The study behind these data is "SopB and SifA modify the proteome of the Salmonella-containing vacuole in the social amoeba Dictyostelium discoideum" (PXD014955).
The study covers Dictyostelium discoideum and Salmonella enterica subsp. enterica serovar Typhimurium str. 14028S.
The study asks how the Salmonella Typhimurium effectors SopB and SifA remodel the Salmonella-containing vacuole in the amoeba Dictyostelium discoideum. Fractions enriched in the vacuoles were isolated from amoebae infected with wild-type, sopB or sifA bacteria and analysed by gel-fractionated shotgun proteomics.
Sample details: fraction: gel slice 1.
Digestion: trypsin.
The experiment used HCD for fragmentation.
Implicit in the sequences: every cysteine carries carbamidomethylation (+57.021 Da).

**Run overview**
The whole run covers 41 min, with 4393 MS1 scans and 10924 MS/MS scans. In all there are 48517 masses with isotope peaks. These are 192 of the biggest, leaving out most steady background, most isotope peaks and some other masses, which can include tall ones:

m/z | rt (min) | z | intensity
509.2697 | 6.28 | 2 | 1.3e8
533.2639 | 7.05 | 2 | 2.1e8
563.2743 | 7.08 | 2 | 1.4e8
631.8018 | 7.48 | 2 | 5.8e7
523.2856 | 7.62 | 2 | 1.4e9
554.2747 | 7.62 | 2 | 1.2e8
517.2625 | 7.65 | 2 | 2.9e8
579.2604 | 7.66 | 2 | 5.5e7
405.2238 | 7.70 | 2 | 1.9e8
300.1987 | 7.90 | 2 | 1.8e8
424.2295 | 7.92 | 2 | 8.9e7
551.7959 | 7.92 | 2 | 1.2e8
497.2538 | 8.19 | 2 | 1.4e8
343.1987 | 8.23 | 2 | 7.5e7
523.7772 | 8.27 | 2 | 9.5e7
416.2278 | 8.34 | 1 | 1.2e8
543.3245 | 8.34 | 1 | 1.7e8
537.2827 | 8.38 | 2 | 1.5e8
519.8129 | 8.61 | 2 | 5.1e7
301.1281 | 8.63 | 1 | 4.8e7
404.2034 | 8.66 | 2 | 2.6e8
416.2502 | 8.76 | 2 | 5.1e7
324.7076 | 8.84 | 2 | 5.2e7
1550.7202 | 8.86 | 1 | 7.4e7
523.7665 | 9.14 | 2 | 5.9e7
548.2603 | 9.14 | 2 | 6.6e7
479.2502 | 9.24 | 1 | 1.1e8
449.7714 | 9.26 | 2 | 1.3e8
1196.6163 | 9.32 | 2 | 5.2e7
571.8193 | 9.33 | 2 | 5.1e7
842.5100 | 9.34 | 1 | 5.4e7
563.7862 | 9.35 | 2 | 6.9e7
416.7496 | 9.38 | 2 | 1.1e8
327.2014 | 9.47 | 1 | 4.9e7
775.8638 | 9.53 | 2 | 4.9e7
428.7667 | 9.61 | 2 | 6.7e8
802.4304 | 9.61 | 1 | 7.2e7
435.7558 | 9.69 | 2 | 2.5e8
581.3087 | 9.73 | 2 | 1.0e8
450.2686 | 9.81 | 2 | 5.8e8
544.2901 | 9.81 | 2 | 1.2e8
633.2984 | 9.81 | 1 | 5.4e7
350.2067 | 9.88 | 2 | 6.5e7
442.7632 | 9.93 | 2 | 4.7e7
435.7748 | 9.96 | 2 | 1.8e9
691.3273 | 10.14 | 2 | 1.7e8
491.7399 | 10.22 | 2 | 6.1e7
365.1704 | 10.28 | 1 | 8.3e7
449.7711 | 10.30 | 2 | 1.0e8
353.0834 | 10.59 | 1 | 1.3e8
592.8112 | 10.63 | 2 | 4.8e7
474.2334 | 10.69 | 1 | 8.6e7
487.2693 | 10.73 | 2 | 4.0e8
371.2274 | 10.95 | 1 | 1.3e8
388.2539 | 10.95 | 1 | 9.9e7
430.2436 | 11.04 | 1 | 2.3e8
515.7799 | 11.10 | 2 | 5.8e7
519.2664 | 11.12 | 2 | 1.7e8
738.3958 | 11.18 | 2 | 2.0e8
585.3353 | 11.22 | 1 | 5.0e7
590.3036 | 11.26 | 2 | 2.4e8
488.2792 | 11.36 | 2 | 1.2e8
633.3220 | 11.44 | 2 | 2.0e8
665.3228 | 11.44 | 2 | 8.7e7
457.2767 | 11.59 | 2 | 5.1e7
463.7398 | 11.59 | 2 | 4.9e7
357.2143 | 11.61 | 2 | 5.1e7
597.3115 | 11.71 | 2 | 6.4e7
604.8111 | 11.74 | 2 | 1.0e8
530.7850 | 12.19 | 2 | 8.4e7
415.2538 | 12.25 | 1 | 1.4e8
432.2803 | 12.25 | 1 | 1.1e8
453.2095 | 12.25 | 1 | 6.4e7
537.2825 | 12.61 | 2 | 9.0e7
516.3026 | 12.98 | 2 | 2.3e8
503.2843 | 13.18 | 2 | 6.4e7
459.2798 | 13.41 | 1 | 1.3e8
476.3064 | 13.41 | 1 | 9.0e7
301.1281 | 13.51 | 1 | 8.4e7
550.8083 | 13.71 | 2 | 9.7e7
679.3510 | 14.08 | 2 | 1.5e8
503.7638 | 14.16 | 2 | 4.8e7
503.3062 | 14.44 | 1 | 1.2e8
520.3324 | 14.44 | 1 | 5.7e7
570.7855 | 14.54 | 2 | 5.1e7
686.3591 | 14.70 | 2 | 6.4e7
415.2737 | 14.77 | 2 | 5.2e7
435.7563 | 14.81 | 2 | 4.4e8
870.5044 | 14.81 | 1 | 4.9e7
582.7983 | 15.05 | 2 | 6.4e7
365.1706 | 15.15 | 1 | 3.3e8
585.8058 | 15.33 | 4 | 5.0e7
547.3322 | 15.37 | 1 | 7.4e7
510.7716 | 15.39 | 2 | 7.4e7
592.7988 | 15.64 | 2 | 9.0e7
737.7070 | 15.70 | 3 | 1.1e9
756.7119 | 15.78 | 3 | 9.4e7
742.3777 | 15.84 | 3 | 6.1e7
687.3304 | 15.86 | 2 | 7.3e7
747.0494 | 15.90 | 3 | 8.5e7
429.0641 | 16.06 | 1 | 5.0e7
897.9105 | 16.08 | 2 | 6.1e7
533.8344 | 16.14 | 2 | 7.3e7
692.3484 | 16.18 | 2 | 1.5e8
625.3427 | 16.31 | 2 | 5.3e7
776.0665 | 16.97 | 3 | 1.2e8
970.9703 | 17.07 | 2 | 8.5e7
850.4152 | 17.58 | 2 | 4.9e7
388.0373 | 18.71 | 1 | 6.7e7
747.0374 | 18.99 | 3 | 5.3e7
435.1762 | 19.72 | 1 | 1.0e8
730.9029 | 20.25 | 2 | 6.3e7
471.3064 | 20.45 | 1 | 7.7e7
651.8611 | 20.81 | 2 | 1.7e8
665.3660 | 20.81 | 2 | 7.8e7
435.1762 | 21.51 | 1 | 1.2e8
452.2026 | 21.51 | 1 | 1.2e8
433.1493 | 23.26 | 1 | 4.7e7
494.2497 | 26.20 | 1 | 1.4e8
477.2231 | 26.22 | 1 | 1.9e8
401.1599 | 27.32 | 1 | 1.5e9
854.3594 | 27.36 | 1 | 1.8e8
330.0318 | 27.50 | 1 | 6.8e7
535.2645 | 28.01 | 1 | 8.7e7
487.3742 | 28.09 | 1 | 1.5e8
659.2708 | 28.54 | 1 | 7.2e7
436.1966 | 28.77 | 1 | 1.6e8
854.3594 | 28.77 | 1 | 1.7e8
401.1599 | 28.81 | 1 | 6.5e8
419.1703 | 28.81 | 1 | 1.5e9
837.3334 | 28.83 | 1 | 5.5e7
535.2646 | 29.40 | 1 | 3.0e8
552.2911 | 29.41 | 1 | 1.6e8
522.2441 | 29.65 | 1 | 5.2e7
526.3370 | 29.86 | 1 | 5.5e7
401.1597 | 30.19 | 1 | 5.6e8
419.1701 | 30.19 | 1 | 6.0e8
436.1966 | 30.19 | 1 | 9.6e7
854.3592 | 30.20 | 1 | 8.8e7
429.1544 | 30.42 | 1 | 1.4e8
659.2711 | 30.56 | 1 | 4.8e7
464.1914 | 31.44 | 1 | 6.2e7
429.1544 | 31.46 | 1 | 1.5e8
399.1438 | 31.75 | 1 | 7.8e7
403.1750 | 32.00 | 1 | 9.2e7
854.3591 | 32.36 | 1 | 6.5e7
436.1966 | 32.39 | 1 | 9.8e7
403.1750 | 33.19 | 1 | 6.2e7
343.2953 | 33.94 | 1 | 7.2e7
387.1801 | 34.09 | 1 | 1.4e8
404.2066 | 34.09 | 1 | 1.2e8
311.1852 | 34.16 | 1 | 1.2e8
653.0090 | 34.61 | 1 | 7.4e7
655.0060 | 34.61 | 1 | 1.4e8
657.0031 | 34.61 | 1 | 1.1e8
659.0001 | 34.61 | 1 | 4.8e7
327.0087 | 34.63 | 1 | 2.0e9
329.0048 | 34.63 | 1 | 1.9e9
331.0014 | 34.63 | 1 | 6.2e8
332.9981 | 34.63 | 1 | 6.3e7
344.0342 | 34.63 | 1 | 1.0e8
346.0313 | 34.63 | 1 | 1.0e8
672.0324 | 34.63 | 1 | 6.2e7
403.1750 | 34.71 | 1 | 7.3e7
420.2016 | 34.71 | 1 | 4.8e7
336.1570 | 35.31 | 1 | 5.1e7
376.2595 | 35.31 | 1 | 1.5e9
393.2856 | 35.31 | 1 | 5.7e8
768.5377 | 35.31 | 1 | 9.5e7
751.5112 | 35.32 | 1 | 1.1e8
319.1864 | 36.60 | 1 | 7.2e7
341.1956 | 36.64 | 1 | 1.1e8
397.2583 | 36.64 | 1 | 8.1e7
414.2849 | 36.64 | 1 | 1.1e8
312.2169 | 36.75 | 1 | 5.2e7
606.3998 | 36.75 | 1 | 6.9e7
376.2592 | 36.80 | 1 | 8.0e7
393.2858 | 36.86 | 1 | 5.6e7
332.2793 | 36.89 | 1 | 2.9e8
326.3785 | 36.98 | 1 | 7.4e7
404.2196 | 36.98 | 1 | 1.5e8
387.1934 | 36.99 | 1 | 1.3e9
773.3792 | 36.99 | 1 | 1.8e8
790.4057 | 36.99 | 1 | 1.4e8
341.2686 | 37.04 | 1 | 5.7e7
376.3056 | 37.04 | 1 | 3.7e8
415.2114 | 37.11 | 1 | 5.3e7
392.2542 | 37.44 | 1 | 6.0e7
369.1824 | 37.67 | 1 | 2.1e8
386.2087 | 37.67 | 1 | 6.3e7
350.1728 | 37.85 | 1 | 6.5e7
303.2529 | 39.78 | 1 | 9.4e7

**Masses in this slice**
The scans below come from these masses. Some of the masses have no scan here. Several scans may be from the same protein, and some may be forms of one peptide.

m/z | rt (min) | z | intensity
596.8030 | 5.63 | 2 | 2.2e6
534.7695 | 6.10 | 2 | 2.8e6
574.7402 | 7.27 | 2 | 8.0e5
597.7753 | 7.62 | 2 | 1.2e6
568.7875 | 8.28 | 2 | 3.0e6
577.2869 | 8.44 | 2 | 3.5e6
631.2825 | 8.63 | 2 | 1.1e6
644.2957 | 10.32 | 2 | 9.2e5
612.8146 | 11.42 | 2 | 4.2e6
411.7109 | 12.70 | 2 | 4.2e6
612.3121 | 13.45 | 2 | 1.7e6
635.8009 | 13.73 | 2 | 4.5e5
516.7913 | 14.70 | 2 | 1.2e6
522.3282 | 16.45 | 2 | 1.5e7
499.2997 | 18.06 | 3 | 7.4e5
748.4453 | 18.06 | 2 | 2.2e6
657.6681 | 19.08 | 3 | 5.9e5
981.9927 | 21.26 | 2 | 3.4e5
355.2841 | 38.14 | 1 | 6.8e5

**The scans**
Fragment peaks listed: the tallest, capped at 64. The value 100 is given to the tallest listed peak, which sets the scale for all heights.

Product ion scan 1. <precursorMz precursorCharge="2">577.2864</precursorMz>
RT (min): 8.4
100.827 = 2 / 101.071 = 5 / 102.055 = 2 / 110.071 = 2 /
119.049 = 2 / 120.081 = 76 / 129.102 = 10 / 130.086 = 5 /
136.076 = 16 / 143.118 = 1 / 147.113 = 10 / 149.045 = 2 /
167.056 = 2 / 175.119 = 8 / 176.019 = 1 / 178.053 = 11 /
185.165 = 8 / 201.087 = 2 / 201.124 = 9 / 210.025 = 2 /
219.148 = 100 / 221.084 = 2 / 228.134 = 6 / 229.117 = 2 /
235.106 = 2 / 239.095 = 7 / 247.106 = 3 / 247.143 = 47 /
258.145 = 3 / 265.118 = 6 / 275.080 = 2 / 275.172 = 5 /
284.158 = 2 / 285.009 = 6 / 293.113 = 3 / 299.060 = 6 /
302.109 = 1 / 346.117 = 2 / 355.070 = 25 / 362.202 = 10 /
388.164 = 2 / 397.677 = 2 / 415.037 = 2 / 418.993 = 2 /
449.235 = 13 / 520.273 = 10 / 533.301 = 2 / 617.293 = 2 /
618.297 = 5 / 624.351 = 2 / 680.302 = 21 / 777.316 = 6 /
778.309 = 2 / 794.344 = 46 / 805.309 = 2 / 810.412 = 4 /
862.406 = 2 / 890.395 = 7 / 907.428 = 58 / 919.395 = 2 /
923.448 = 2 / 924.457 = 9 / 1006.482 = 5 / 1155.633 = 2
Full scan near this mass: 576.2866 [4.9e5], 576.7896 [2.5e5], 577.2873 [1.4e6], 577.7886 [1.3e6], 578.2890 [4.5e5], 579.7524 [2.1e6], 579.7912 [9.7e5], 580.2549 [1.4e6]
Putative peptide: FVINCASSQK
Assignment confidence: 99%
Close rivals: n/a
Fragment annotation: 101.071: immonium Q | 120.081: immonium F | 129.102: y1-H2O+ | 130.086: y1-NH3+ | 147.113: y1+ | 219.148: a2+ | 228.134: int. IN | 247.143: b2+ | 258.145: y2-NH3+ | 275.080: int. NC | 275.172: y2+ | 346.117: int. NCA | 362.202: y3+ | 388.164: int. INC | 397.677: y7++ | 449.235: y4+ | 520.273: y5+ | 680.302: y6+ | 777.316: y7-NH3+ | 794.344: y7+ | 890.395: y8-NH3+ | 907.428: y8+

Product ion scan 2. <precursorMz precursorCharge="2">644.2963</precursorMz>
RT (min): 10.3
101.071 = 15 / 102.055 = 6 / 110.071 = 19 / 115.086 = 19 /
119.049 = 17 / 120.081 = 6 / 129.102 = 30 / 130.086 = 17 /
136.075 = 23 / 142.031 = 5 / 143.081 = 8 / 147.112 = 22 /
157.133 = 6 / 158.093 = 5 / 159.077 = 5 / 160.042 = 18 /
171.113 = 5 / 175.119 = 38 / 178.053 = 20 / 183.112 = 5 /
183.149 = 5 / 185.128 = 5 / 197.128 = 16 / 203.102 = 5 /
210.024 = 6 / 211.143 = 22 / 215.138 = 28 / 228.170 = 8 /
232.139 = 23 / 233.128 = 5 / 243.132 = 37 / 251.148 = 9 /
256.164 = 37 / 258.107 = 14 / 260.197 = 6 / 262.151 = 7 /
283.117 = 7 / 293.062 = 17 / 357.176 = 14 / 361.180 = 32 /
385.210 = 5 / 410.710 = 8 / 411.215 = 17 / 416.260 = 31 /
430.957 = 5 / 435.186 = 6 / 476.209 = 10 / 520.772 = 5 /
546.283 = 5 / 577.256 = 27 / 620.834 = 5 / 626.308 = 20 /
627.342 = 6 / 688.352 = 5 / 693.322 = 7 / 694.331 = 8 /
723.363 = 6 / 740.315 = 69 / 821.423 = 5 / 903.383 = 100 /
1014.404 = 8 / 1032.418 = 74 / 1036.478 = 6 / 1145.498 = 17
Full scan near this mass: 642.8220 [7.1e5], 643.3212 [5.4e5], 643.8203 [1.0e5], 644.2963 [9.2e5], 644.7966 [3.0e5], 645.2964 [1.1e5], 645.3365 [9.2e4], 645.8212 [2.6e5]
Putative peptide: AAIEYYTDEGR
Assignment confidence: 99%
Close rivals: n/a
Fragment annotation: 102.055: immonium E | 115.086: a2+ | 136.075: immonium Y | 143.081: b2+ | 157.133: int. AI-CO | 158.093: y1-NH3+ | 175.119: y1+ | 185.128: int. AI | 215.138: int. IE-CO | 228.170: a3+ | 232.139: y2+ | 243.132: int. IE | 256.164: b3+ | 361.180: y3+ | 385.210: b4+ | 476.209: y4+ | 577.256: y5+ | 693.322: b6-H2O+ | 740.315: y6+ | 903.383: y7+ | 1014.404: y8-H2O+ | 1032.418: y8+ | 1145.498: y9+

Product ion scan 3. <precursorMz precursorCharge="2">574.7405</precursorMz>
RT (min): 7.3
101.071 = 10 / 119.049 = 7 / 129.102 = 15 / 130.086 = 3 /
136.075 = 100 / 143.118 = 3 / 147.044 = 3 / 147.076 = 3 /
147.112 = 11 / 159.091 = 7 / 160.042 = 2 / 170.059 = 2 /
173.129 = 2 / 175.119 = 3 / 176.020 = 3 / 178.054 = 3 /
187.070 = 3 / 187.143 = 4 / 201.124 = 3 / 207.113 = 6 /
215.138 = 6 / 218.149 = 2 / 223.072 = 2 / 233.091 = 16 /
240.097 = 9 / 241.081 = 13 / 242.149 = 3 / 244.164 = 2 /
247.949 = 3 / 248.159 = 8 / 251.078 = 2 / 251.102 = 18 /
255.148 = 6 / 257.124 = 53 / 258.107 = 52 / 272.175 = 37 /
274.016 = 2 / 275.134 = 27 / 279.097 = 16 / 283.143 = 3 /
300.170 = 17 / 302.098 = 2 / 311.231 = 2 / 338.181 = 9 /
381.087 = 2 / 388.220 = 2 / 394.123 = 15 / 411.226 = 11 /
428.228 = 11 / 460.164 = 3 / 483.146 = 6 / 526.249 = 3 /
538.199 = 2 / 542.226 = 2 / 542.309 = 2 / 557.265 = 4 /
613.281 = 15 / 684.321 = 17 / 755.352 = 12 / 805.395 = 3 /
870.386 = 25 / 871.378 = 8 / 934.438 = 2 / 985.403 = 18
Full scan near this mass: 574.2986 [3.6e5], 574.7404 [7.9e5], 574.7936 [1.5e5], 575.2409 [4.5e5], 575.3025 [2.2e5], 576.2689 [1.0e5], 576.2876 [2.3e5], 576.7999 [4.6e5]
Putative peptide: YDDAASDYTK
Assignment confidence: 99%
Close rivals: n/a
Fragment annotation: 129.102: y1-H2O+ | 130.086: y1-NH3+ | 136.075: immonium Y | 147.112: y1+ | 187.070: int. DA | 248.159: y2+ | 251.102: a2+ | 258.107: int. DAA | 279.097: b2+ | 302.098: int. DDA | 394.123: b3+ | 411.226: y3+ | 526.249: y4+ | 613.281: y5+ | 684.321: y6+ | 755.352: y7+ | 870.386: y8+ | 985.403: y9+

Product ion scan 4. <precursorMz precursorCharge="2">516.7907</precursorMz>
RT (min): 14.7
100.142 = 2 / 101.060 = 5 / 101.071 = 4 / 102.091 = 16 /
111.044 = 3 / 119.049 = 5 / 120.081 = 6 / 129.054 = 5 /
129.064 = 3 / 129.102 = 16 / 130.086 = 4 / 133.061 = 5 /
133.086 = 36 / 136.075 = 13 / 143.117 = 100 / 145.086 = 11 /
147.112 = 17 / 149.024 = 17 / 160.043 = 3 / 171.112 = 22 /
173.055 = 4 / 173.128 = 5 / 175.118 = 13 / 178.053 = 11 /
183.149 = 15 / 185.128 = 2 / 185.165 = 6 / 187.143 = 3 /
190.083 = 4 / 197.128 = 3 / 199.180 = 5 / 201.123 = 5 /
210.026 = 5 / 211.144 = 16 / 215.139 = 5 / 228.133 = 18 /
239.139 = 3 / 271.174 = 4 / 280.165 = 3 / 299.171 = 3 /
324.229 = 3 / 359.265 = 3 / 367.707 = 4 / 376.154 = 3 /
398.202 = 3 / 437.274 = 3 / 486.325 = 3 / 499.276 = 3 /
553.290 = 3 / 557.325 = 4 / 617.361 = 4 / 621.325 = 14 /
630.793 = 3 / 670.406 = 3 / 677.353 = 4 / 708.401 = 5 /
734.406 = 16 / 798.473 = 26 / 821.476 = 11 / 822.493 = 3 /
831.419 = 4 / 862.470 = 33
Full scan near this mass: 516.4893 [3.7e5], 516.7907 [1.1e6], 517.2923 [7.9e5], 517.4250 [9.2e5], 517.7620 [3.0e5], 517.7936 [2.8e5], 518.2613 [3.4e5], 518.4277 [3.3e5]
Putative peptide: GLGAIM(+15.99)DLVK
Assignment confidence: 99%
Close rivals: n/a
Fragment annotation: 129.102: y1-H2O+ | 130.086: y1-NH3+ | 143.117: a2+ | 147.112: y1+ | 171.112: b2+ | 228.133: b3+ | 271.174: a4+ | 299.171: b4+ | 359.265: y3+ | 367.707: y6++ | 376.154: int. IM(+15.99)D | 557.325: y5-CH4SO+ | 621.325: y5+ | 734.406: y6+ | 798.473: y8-CH4SO+ | 862.470: y8+

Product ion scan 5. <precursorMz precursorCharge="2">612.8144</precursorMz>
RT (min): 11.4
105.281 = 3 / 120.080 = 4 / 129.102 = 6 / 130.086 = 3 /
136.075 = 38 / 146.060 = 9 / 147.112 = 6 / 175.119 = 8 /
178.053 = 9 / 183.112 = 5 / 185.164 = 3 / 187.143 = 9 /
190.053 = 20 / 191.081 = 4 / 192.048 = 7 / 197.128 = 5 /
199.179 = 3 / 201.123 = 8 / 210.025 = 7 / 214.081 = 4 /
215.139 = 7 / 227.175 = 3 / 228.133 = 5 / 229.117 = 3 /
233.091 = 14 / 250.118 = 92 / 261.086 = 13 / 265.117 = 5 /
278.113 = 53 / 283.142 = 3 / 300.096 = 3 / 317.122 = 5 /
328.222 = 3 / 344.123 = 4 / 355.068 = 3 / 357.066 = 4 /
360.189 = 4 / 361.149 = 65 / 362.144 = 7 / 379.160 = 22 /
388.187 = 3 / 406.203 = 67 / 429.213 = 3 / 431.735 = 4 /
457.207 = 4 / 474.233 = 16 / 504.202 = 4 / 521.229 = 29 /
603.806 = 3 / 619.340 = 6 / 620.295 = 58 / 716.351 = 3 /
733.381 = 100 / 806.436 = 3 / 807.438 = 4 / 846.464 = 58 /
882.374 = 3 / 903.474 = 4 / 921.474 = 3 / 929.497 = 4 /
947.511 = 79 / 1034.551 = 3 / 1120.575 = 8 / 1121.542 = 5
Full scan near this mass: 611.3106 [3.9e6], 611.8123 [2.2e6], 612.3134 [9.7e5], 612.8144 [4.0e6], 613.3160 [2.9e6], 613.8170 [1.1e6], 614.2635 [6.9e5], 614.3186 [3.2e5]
Putative peptide: NYTIIVDGSSR
Assignment confidence: 99%
Close rivals: n/a
Fragment annotation: 136.075: immonium Y | 175.119: y1+ | 187.143: int. TI-CO | 197.128: int. TI-H2O | 199.179: int. II-CO | 215.139: int. TI | 227.175: int. II | 250.118: a2+ | 261.086: b2-NH3+ | 265.117: int. YT | 278.113: b2+ | 328.222: int. TII | 361.149: b3-H2O+ | 379.160: b3+ | 406.203: y4+ | 474.233: b4-H2O+ | 504.202: y5-NH3+ | 521.229: y5+ | 603.806: p-H2O++ | 620.295: y6+ | 716.351: y7-NH3+ | 733.381: y7+ | 846.464: y8+ | 929.497: y9-H2O+ | 947.511: y9+

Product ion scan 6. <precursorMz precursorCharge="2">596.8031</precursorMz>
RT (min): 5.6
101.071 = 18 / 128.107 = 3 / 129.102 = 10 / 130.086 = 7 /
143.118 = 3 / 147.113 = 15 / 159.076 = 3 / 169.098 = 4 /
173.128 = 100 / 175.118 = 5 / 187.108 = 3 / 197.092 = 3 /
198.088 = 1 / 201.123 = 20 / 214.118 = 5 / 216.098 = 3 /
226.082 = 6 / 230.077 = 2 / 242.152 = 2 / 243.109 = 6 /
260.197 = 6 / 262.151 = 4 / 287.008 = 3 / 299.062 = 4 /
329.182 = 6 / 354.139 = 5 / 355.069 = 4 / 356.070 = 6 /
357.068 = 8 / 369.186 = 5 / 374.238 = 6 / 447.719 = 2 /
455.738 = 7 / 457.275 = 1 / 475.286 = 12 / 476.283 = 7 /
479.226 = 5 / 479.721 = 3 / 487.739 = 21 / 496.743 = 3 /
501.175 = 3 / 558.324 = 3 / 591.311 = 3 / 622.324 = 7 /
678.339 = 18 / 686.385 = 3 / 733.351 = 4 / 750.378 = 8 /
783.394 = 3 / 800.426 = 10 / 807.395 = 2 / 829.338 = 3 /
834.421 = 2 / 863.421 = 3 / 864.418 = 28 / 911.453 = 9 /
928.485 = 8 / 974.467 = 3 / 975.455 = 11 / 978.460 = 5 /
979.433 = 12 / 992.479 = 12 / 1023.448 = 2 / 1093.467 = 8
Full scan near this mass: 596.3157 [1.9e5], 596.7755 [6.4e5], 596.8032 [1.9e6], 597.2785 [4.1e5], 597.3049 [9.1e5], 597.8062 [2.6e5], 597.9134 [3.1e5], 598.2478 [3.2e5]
Putative peptide: SIQNQM(+15.99)TNLK
Assignment confidence: 99%
Close rivals: n/a
Fragment annotation: 101.071: immonium Q | 129.102: y1-H2O+ | 130.086: y1-NH3+ | 147.113: y1+ | 173.128: a2+ | 198.088: int. TN-H2O | 201.123: b2+ | 216.098: int. TN | 243.109: int. QN | 260.197: y2+ | 329.182: b3+ | 374.238: y3+ | 457.275: y4-H2O+ | 475.286: y4+ | 487.739: y8-H2O++ | 496.743: y8++ | 558.324: y5-CH4SO+ | 622.324: y5+ | 686.385: y6-CH4SO+ | 733.351: y6-NH3+ | 750.378: y6+ | 800.426: y7-CH4SO+ | 864.418: y7+ | 928.485: y8-CH4SO+ | 974.467: y8-H2O+ | 975.455: y8-NH3+ | 992.479: y8+
Probably mixed in: VNDGQSDTISR/2 at m/z 596.28, with 175.118: y1+ | 214.118: b2+ | 262.151: y2+ | 476.283: y4+ | 591.311: y5+ | 678.339: y6+ | 863.421: y8+

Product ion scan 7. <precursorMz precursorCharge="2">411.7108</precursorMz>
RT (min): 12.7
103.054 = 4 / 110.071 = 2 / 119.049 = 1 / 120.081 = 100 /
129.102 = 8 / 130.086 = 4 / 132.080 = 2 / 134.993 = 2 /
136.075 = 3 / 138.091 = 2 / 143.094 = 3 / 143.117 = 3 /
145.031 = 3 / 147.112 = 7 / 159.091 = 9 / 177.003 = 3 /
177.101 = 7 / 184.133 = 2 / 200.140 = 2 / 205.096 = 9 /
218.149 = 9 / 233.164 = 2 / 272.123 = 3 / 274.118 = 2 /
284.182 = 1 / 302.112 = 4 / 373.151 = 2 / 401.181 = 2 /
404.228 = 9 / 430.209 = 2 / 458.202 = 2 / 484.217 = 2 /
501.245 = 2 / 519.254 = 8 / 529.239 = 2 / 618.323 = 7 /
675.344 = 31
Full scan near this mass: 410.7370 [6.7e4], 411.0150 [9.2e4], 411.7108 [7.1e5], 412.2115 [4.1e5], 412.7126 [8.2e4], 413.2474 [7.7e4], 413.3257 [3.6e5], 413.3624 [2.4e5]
Putative peptide: FGVDWAK
Assignment confidence: 99%
Close rivals: n/a
Fragment annotation: 120.081: immonium F | 129.102: y1-H2O+ | 130.086: y1-NH3+ | 147.112: y1+ | 159.091: immonium W | 177.101: a2+ | 200.140: y2-H2O+ | 205.096: b2+ | 218.149: y2+ | 272.123: int. GVD | 274.118: int. DW-CO | 302.112: int. DW | 373.151: int. DWA | 401.181: b4-H2O+ | 404.228: y3+ | 458.202: int. GVDW | 501.245: y4-H2O+ | 519.254: y4+ | 618.323: y5+ | 675.344: y6+

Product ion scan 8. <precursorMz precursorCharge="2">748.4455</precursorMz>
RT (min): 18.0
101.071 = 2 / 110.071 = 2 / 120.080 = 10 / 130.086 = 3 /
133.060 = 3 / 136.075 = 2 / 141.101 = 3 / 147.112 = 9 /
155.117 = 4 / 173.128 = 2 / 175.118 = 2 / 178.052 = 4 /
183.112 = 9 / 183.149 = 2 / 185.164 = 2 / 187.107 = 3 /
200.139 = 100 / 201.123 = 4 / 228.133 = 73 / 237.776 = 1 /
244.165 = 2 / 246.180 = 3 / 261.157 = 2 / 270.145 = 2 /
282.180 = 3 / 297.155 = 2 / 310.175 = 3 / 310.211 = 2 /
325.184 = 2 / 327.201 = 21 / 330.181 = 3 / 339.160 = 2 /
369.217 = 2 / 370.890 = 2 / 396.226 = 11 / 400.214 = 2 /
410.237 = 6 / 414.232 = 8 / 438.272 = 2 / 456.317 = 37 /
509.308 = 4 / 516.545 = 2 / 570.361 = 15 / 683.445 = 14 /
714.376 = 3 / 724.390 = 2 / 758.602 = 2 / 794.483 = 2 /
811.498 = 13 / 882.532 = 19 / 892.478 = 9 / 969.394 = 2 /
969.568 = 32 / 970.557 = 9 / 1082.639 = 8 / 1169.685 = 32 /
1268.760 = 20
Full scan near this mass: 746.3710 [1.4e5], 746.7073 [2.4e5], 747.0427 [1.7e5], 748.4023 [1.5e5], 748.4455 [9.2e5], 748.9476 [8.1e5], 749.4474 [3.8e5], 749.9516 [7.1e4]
Putative peptide: NIVSLSAQLNPLVK
Assignment confidence: 99%
Close rivals: n/a
Fragment annotation: 101.071: immonium Q | 130.086: y1-NH3+ | 147.112: y1+ | 173.128: int. SL-CO | 183.112: int. SL-H2O | 187.107: int. VS | 200.139: a2+ | 201.123: int. SL | 228.133: b2+ | 246.180: y2+ | 310.175: b3-NH3+ | 310.211: int. PLV | 325.184: int. LNP | 327.201: b3+ | 396.226: b4-H2O+ | 400.214: int. LSAQ | 414.232: b4+ | 438.272: int. LNPL | 456.317: y4+ | 509.308: b5-H2O+ | 570.361: y5+ | 683.445: y6+ | 794.483: y7-NH3+ | 811.498: y7+ | 882.532: y8+ | 969.568: y9+ | 1082.639: y10+ | 1169.685: y11+ | 1268.760: y12+

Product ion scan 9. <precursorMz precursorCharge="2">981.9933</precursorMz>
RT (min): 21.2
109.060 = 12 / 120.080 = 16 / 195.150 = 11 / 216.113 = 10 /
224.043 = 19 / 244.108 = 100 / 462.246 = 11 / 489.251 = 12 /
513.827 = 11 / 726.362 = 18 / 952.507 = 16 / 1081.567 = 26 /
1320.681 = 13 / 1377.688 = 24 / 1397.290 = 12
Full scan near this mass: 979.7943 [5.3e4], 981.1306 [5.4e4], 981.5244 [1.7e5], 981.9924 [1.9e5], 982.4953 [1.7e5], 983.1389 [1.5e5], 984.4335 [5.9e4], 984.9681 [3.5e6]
Putative peptide: GWIDNGPAAELLTYDTVK
Assignment confidence: 60%
Close rivals: something unlisted [40%]
Fragment annotation: 216.113: a2+ | 244.108: b2+ | 726.362: y6+ | 1081.567: y9+ | 1320.681: y12+

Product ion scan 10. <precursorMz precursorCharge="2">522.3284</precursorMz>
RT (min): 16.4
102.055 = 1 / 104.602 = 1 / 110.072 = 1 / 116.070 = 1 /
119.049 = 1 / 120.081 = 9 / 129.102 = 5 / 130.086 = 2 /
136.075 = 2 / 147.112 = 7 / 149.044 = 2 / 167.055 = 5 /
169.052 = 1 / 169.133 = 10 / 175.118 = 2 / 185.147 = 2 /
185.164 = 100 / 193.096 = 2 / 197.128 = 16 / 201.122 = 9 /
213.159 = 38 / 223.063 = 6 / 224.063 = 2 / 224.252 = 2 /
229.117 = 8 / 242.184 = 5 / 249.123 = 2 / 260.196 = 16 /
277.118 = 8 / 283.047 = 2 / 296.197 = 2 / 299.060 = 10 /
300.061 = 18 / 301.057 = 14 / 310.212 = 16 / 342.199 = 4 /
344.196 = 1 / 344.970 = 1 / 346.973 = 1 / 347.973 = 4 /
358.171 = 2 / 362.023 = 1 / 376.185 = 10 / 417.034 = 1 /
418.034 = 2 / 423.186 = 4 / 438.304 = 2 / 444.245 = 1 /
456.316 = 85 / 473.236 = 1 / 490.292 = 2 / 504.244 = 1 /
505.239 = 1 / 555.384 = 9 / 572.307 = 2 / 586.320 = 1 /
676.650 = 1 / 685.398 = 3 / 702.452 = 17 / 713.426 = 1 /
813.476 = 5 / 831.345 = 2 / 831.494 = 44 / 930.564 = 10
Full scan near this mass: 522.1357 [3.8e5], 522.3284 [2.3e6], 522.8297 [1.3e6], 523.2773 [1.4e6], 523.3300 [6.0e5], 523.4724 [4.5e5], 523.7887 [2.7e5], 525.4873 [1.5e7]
Putative peptide: IVEFVPVLK
Assignment confidence: 99%
Close rivals: n/a
Fragment annotation: 102.055: immonium E | 120.081: immonium F | 129.102: y1-H2O+ | 130.086: y1-NH3+ | 147.112: y1+ | 169.133: int. VP-CO | 185.164: a2+ | 197.128: int. VP | 201.122: int. VE-CO | 213.159: b2+ | 229.117: int. VE | 242.184: y2-H2O+ | 249.123: int. EF-CO | 260.196: y2+ | 277.118: int. EF | 296.197: int. VPV | 310.212: int. PVL | 342.199: b3+ | 344.196: int. FVP | 376.185: int. VEF | 438.304: y4-H2O+ | 456.316: y4+ | 473.236: int. EFVP | 555.384: y5+ | 702.452: y6+ | 813.476: y7-H2O+ | 831.494: y7+ | 930.564: y8+

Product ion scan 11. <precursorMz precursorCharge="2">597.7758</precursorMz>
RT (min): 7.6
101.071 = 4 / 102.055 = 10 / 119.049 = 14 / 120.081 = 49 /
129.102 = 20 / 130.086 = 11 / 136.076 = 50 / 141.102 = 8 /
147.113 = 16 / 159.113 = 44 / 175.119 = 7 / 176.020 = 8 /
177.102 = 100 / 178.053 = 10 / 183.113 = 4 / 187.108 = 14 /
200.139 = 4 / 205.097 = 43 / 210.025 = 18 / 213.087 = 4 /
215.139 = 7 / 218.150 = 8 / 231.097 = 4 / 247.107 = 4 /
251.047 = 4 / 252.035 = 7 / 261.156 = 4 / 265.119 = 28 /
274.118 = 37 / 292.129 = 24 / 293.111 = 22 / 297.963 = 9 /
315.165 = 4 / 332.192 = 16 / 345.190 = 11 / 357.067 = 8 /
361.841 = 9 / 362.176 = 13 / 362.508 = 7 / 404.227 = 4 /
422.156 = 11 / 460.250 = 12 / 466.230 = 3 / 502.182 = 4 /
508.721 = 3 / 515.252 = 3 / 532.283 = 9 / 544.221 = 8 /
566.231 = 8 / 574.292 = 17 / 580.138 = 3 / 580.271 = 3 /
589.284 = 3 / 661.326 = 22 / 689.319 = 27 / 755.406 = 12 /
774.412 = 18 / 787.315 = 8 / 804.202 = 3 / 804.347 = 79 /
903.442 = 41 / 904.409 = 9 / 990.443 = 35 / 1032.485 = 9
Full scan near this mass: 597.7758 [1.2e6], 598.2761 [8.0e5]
Putative peptide: GFSVDDNGANAK
Assignment confidence: 90%
Close rivals: n/a
Fragment annotation: 120.081: immonium F | 129.102: y1-H2O+ | 130.086: y1-NH3+ | 147.113: y1+ | 159.113: int. SV-CO | 177.102: a2+ | 187.108: int. SV | 200.139: y2-H2O+ | 205.097: b2+ | 218.150: y2+ | 274.118: b3-H2O+ | 292.129: b3+ | 315.165: y3-NH3+ | 332.192: y3+ | 460.250: y5+ | 574.292: y6+ | 689.319: y7+ | 787.315: y8-NH3+ | 804.347: y8+ | 990.443: y10+

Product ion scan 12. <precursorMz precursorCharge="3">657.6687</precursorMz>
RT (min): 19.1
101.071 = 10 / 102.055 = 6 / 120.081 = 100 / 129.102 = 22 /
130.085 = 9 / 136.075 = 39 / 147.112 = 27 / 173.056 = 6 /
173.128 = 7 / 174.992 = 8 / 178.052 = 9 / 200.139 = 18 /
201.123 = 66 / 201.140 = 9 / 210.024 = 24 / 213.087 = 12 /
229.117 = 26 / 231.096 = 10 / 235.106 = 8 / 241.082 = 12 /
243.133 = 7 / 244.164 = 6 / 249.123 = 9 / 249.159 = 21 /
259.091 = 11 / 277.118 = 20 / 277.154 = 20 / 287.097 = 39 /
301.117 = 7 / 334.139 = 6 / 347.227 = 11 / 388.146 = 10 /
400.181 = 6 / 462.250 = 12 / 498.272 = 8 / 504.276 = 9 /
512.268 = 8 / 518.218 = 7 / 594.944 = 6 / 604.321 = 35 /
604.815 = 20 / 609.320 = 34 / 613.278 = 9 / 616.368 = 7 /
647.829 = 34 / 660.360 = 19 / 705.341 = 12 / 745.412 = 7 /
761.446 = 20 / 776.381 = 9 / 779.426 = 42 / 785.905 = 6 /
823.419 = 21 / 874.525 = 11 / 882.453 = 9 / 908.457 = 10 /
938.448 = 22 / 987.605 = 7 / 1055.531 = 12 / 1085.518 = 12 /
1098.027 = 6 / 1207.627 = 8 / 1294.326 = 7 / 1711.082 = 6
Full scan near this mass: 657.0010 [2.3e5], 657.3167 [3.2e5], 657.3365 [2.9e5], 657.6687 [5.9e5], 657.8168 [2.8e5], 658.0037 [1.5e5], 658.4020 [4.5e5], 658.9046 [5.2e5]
Putative peptide: DGNLYISPDLHELLQDK selected as M+1
Assignment confidence: 99%
Close rivals: n/a
Fragment annotation: 101.071: immonium Q | 102.055: immonium E | 129.102: y1-H2O+ | 130.085: y1-NH3+ | 136.075: immonium Y | 147.112: y1+ | 173.056: b2+ | 287.097: b3+ | 400.181: b4+ | 498.272: y8++ | 504.276: int. NLYI | 604.321: y10++ | 616.368: y5+ | 647.829: y11++ | 745.412: y6+ | 785.905: y13++ | 882.453: y7+ | 1207.627: y10+

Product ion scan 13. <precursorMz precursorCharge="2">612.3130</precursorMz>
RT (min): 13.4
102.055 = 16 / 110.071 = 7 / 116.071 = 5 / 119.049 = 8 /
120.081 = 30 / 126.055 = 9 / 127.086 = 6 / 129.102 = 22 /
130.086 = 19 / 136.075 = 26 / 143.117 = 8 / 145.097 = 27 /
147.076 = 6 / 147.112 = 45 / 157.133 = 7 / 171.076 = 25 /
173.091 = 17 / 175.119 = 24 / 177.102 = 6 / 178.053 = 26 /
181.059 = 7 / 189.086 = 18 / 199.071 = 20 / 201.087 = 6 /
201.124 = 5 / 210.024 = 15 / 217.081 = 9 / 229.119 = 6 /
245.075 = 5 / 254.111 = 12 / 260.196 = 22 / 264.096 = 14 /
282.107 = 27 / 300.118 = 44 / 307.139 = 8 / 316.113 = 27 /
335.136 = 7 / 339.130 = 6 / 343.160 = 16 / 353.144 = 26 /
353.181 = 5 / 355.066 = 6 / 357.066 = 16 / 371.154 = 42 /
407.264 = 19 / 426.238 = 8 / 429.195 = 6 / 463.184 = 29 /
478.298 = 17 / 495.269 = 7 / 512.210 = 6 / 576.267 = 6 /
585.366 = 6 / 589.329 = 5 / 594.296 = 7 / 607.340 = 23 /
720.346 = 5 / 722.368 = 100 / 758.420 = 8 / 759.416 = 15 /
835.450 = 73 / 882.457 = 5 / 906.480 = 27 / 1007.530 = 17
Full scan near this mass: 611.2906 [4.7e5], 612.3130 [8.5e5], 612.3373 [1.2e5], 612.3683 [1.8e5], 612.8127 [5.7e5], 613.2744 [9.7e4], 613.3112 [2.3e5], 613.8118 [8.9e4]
Putative peptide: ESTAIDEAFIK
Assignment confidence: 99%
Close rivals: n/a
Fragment annotation: 102.055: a1+ | 120.081: immonium F | 129.102: y1-H2O+ | 130.086: y1-NH3+ | 145.097: int. TA-CO | 147.112: y1+ | 173.091: int. TA | 189.086: a2+ | 199.071: b2-H2O+ | 201.087: int. EA | 201.124: int. ID-CO | 217.081: b2+ | 229.119: int. ID | 245.075: int. DE | 260.196: y2+ | 300.118: b3-H2O+ | 316.113: int. DEA | 371.154: b4-H2O+ | 407.264: y3+ | 429.195: int. AIDE | 478.298: y4+ | 495.269: y9-H2O++ | 589.329: y5-H2O+ | 607.340: y5+ | 722.368: y6+ | 835.450: y7+ | 906.480: y8+ | 1007.530: y9+

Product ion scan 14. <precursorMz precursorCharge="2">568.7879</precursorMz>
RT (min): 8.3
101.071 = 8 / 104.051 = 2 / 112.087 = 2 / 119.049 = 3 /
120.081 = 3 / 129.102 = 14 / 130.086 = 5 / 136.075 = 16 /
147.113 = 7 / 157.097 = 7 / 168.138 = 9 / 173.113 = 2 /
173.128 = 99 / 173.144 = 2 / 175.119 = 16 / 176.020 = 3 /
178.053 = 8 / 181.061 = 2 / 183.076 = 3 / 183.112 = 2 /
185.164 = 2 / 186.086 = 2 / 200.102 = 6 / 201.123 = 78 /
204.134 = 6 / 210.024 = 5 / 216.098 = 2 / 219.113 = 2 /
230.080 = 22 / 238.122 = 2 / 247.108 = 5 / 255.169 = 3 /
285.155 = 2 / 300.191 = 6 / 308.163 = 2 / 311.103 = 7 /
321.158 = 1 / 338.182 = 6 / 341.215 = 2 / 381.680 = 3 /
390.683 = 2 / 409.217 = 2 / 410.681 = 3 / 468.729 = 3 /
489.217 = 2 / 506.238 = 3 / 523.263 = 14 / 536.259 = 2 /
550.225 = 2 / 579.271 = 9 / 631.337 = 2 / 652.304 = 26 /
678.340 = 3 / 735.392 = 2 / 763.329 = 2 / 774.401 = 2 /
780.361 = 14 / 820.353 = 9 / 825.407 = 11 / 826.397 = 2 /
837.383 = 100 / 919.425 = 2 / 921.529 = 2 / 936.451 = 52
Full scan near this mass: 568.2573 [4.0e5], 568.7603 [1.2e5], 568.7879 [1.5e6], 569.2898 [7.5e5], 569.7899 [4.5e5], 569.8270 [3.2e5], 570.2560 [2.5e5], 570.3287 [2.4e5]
Putative peptide: SLVGQENAYR
Assignment confidence: 99%
Close rivals: n/a
Fragment annotation: 101.071: immonium Q | 112.087: immonium R-NH3 | 129.102: int. VG-CO | 136.075: immonium Y | 157.097: int. VG | 173.128: a2+ | 175.119: y1+ | 183.112: b2-H2O+ | 186.086: int. GQ | 201.123: b2+ | 285.155: int. VGQ | 300.191: b3+ | 321.158: y2-NH3+ | 338.182: y2+ | 381.680: y6-H2O++ | 390.683: y6++ | 409.217: y3+ | 410.681: y7-NH3++ | 468.729: y8++ | 506.238: y4-NH3+ | 523.263: y4+ | 652.304: y5+ | 763.329: y6-NH3+ | 780.361: y6+ | 820.353: y7-NH3+ | 837.383: y7+ | 919.425: y8-NH3+ | 936.451: y8+

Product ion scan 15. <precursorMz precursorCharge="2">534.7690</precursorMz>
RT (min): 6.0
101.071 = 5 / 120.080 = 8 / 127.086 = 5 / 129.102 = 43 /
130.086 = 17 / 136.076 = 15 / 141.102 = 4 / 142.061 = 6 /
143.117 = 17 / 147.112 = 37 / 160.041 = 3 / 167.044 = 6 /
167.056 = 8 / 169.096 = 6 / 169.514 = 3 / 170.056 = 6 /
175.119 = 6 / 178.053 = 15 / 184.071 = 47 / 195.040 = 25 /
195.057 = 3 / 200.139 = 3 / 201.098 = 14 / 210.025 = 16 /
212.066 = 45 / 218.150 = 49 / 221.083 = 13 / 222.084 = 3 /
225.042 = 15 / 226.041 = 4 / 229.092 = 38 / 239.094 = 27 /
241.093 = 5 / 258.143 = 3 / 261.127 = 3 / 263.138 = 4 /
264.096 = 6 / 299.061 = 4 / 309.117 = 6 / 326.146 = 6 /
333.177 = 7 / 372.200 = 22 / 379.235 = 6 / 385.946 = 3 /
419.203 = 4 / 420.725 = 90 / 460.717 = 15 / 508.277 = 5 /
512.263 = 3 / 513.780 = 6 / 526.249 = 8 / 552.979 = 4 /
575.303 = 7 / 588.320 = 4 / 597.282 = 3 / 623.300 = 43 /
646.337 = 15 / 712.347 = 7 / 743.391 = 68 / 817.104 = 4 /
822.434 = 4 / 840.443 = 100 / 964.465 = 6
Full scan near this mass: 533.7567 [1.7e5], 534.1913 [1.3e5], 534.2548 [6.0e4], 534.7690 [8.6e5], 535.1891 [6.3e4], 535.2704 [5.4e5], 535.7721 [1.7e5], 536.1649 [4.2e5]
Putative peptide: NNPPAIEDAK
Assignment confidence: 99%
Close rivals: n/a
Fragment annotation: 129.102: y1-H2O+ | 130.086: y1-NH3+ | 141.102: int. PA-CO | 147.112: y1+ | 169.096: int. PA | 200.139: y2-H2O+ | 201.098: a2+ | 212.066: b2-NH3+ | 218.150: y2+ | 229.092: b2+ | 309.117: b3-NH3+ | 326.146: b3+ | 333.177: y3+ | 372.200: y7++ | 379.235: int. PPAI | 420.725: y8++ | 508.277: int. PPAIE | 526.249: int. PAIED | 575.303: y5+ | 597.282: int. PAIEDA | 623.300: int. PPAIED | 646.337: y6+ | 743.391: y7+ | 822.434: y8-H2O+ | 840.443: y8+

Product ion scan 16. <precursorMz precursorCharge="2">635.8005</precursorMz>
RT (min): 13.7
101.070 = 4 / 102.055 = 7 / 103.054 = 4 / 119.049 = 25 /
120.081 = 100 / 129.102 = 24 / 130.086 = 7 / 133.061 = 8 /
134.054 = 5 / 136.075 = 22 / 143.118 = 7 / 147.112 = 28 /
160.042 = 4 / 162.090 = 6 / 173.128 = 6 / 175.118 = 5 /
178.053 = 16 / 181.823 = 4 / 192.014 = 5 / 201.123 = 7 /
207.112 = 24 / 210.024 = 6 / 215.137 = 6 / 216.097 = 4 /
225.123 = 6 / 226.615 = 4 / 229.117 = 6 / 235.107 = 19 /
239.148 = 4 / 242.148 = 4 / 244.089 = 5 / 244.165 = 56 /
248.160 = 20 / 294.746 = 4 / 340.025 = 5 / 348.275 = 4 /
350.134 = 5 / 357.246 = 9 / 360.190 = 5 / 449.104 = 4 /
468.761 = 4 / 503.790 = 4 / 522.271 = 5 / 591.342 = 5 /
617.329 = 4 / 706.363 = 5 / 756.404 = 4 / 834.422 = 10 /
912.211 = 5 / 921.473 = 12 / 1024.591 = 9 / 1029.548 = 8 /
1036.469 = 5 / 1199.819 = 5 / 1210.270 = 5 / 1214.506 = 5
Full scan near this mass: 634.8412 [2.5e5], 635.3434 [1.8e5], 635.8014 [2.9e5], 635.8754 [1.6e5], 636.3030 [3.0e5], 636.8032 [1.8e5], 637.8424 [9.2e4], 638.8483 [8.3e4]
Putative peptide: FSDSGADSFIPK
Assignment confidence: 99%
Close rivals: n/a
Fragment annotation: 120.081: immonium F | 129.102: y1-H2O+ | 130.086: y1-NH3+ | 147.112: y1+ | 207.112: a2+ | 216.097: int. SGA | 235.107: b2+ | 244.165: y2+ | 350.134: b3+ | 357.246: y3+ | 591.342: y5+ | 834.422: y8+ | 921.473: y9+

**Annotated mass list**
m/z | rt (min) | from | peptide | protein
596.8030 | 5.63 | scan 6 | SIQNQM(+15.99)TNLK | Uncharacterized protein (Q557C7)
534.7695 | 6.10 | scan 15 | NNPPAIEDAK | Uncharacterized protein (Q557C7)
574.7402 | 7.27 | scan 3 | YDDAASDYTK | snpA
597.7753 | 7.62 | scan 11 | GFSVDDNGANAK | Uncharacterized protein (Q54UX5)
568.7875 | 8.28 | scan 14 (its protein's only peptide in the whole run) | SLVGQENAYR | DDB_G0288717 (rests on one peptide)
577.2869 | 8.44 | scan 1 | FVINCASSQK | Uncharacterized protein (Q557C7)
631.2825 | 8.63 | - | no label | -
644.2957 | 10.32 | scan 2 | AAIEYYTDEGR | snpA
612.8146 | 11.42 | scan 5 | NYTIIVDGSSR | Uncharacterized protein (Q557C7)
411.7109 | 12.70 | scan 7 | FGVDWAK | Uncharacterized protein (Q557C7)
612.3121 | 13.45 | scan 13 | ESTAIDEAFIK | Rab1C
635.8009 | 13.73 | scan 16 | FSDSGADSFIPK | DDB_0206311
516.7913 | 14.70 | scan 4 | GLGAIM(+15.99)DLVK | Uncharacterized protein (Q557C7)
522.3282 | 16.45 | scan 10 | IVEFVPVLK | Uncharacterized protein (Q557C7)
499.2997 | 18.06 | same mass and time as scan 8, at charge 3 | NIVSLSAQLNPLVK | Uncharacterized protein (Q557C7)
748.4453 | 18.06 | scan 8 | NIVSLSAQLNPLVK | Uncharacterized protein (Q557C7)
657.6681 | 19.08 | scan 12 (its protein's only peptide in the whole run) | DGNLYISPDLHELLQDK selected as M+1 | DDB_G0288717 (rests on one peptide)
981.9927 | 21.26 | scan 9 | GWIDNGPAAELLTYDTVK (uncertain) | Uncharacterized protein (Q557C7), if the peptide is right
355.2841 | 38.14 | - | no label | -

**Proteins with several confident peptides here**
- Scans 1, 4, 5, 6, 7, 8, 10 and 15: 8 peptides of Uncharacterized protein (DDB_G0273247, Q557C7). These scans cover residues 970-979, 1138-1157, 1356-1365, 1394-1416, 1433-1443 and 1454-1460 of its 1560 residues. Scan 9 may belong here too.
- Scans 2 and 3: 2 peptides of Alpha-soluble NSF attachment protein (snpA, Q54NP6). These scans cover residues 34-43 and 102-112 of its 291 residues.
- Scans 12 and 14: 2 peptides of CTL-like protein DDB_G0288717 (DDB_G0288717, Q54IJ2). These scans cover residues 331-340 and 517-533 of its 548 residues.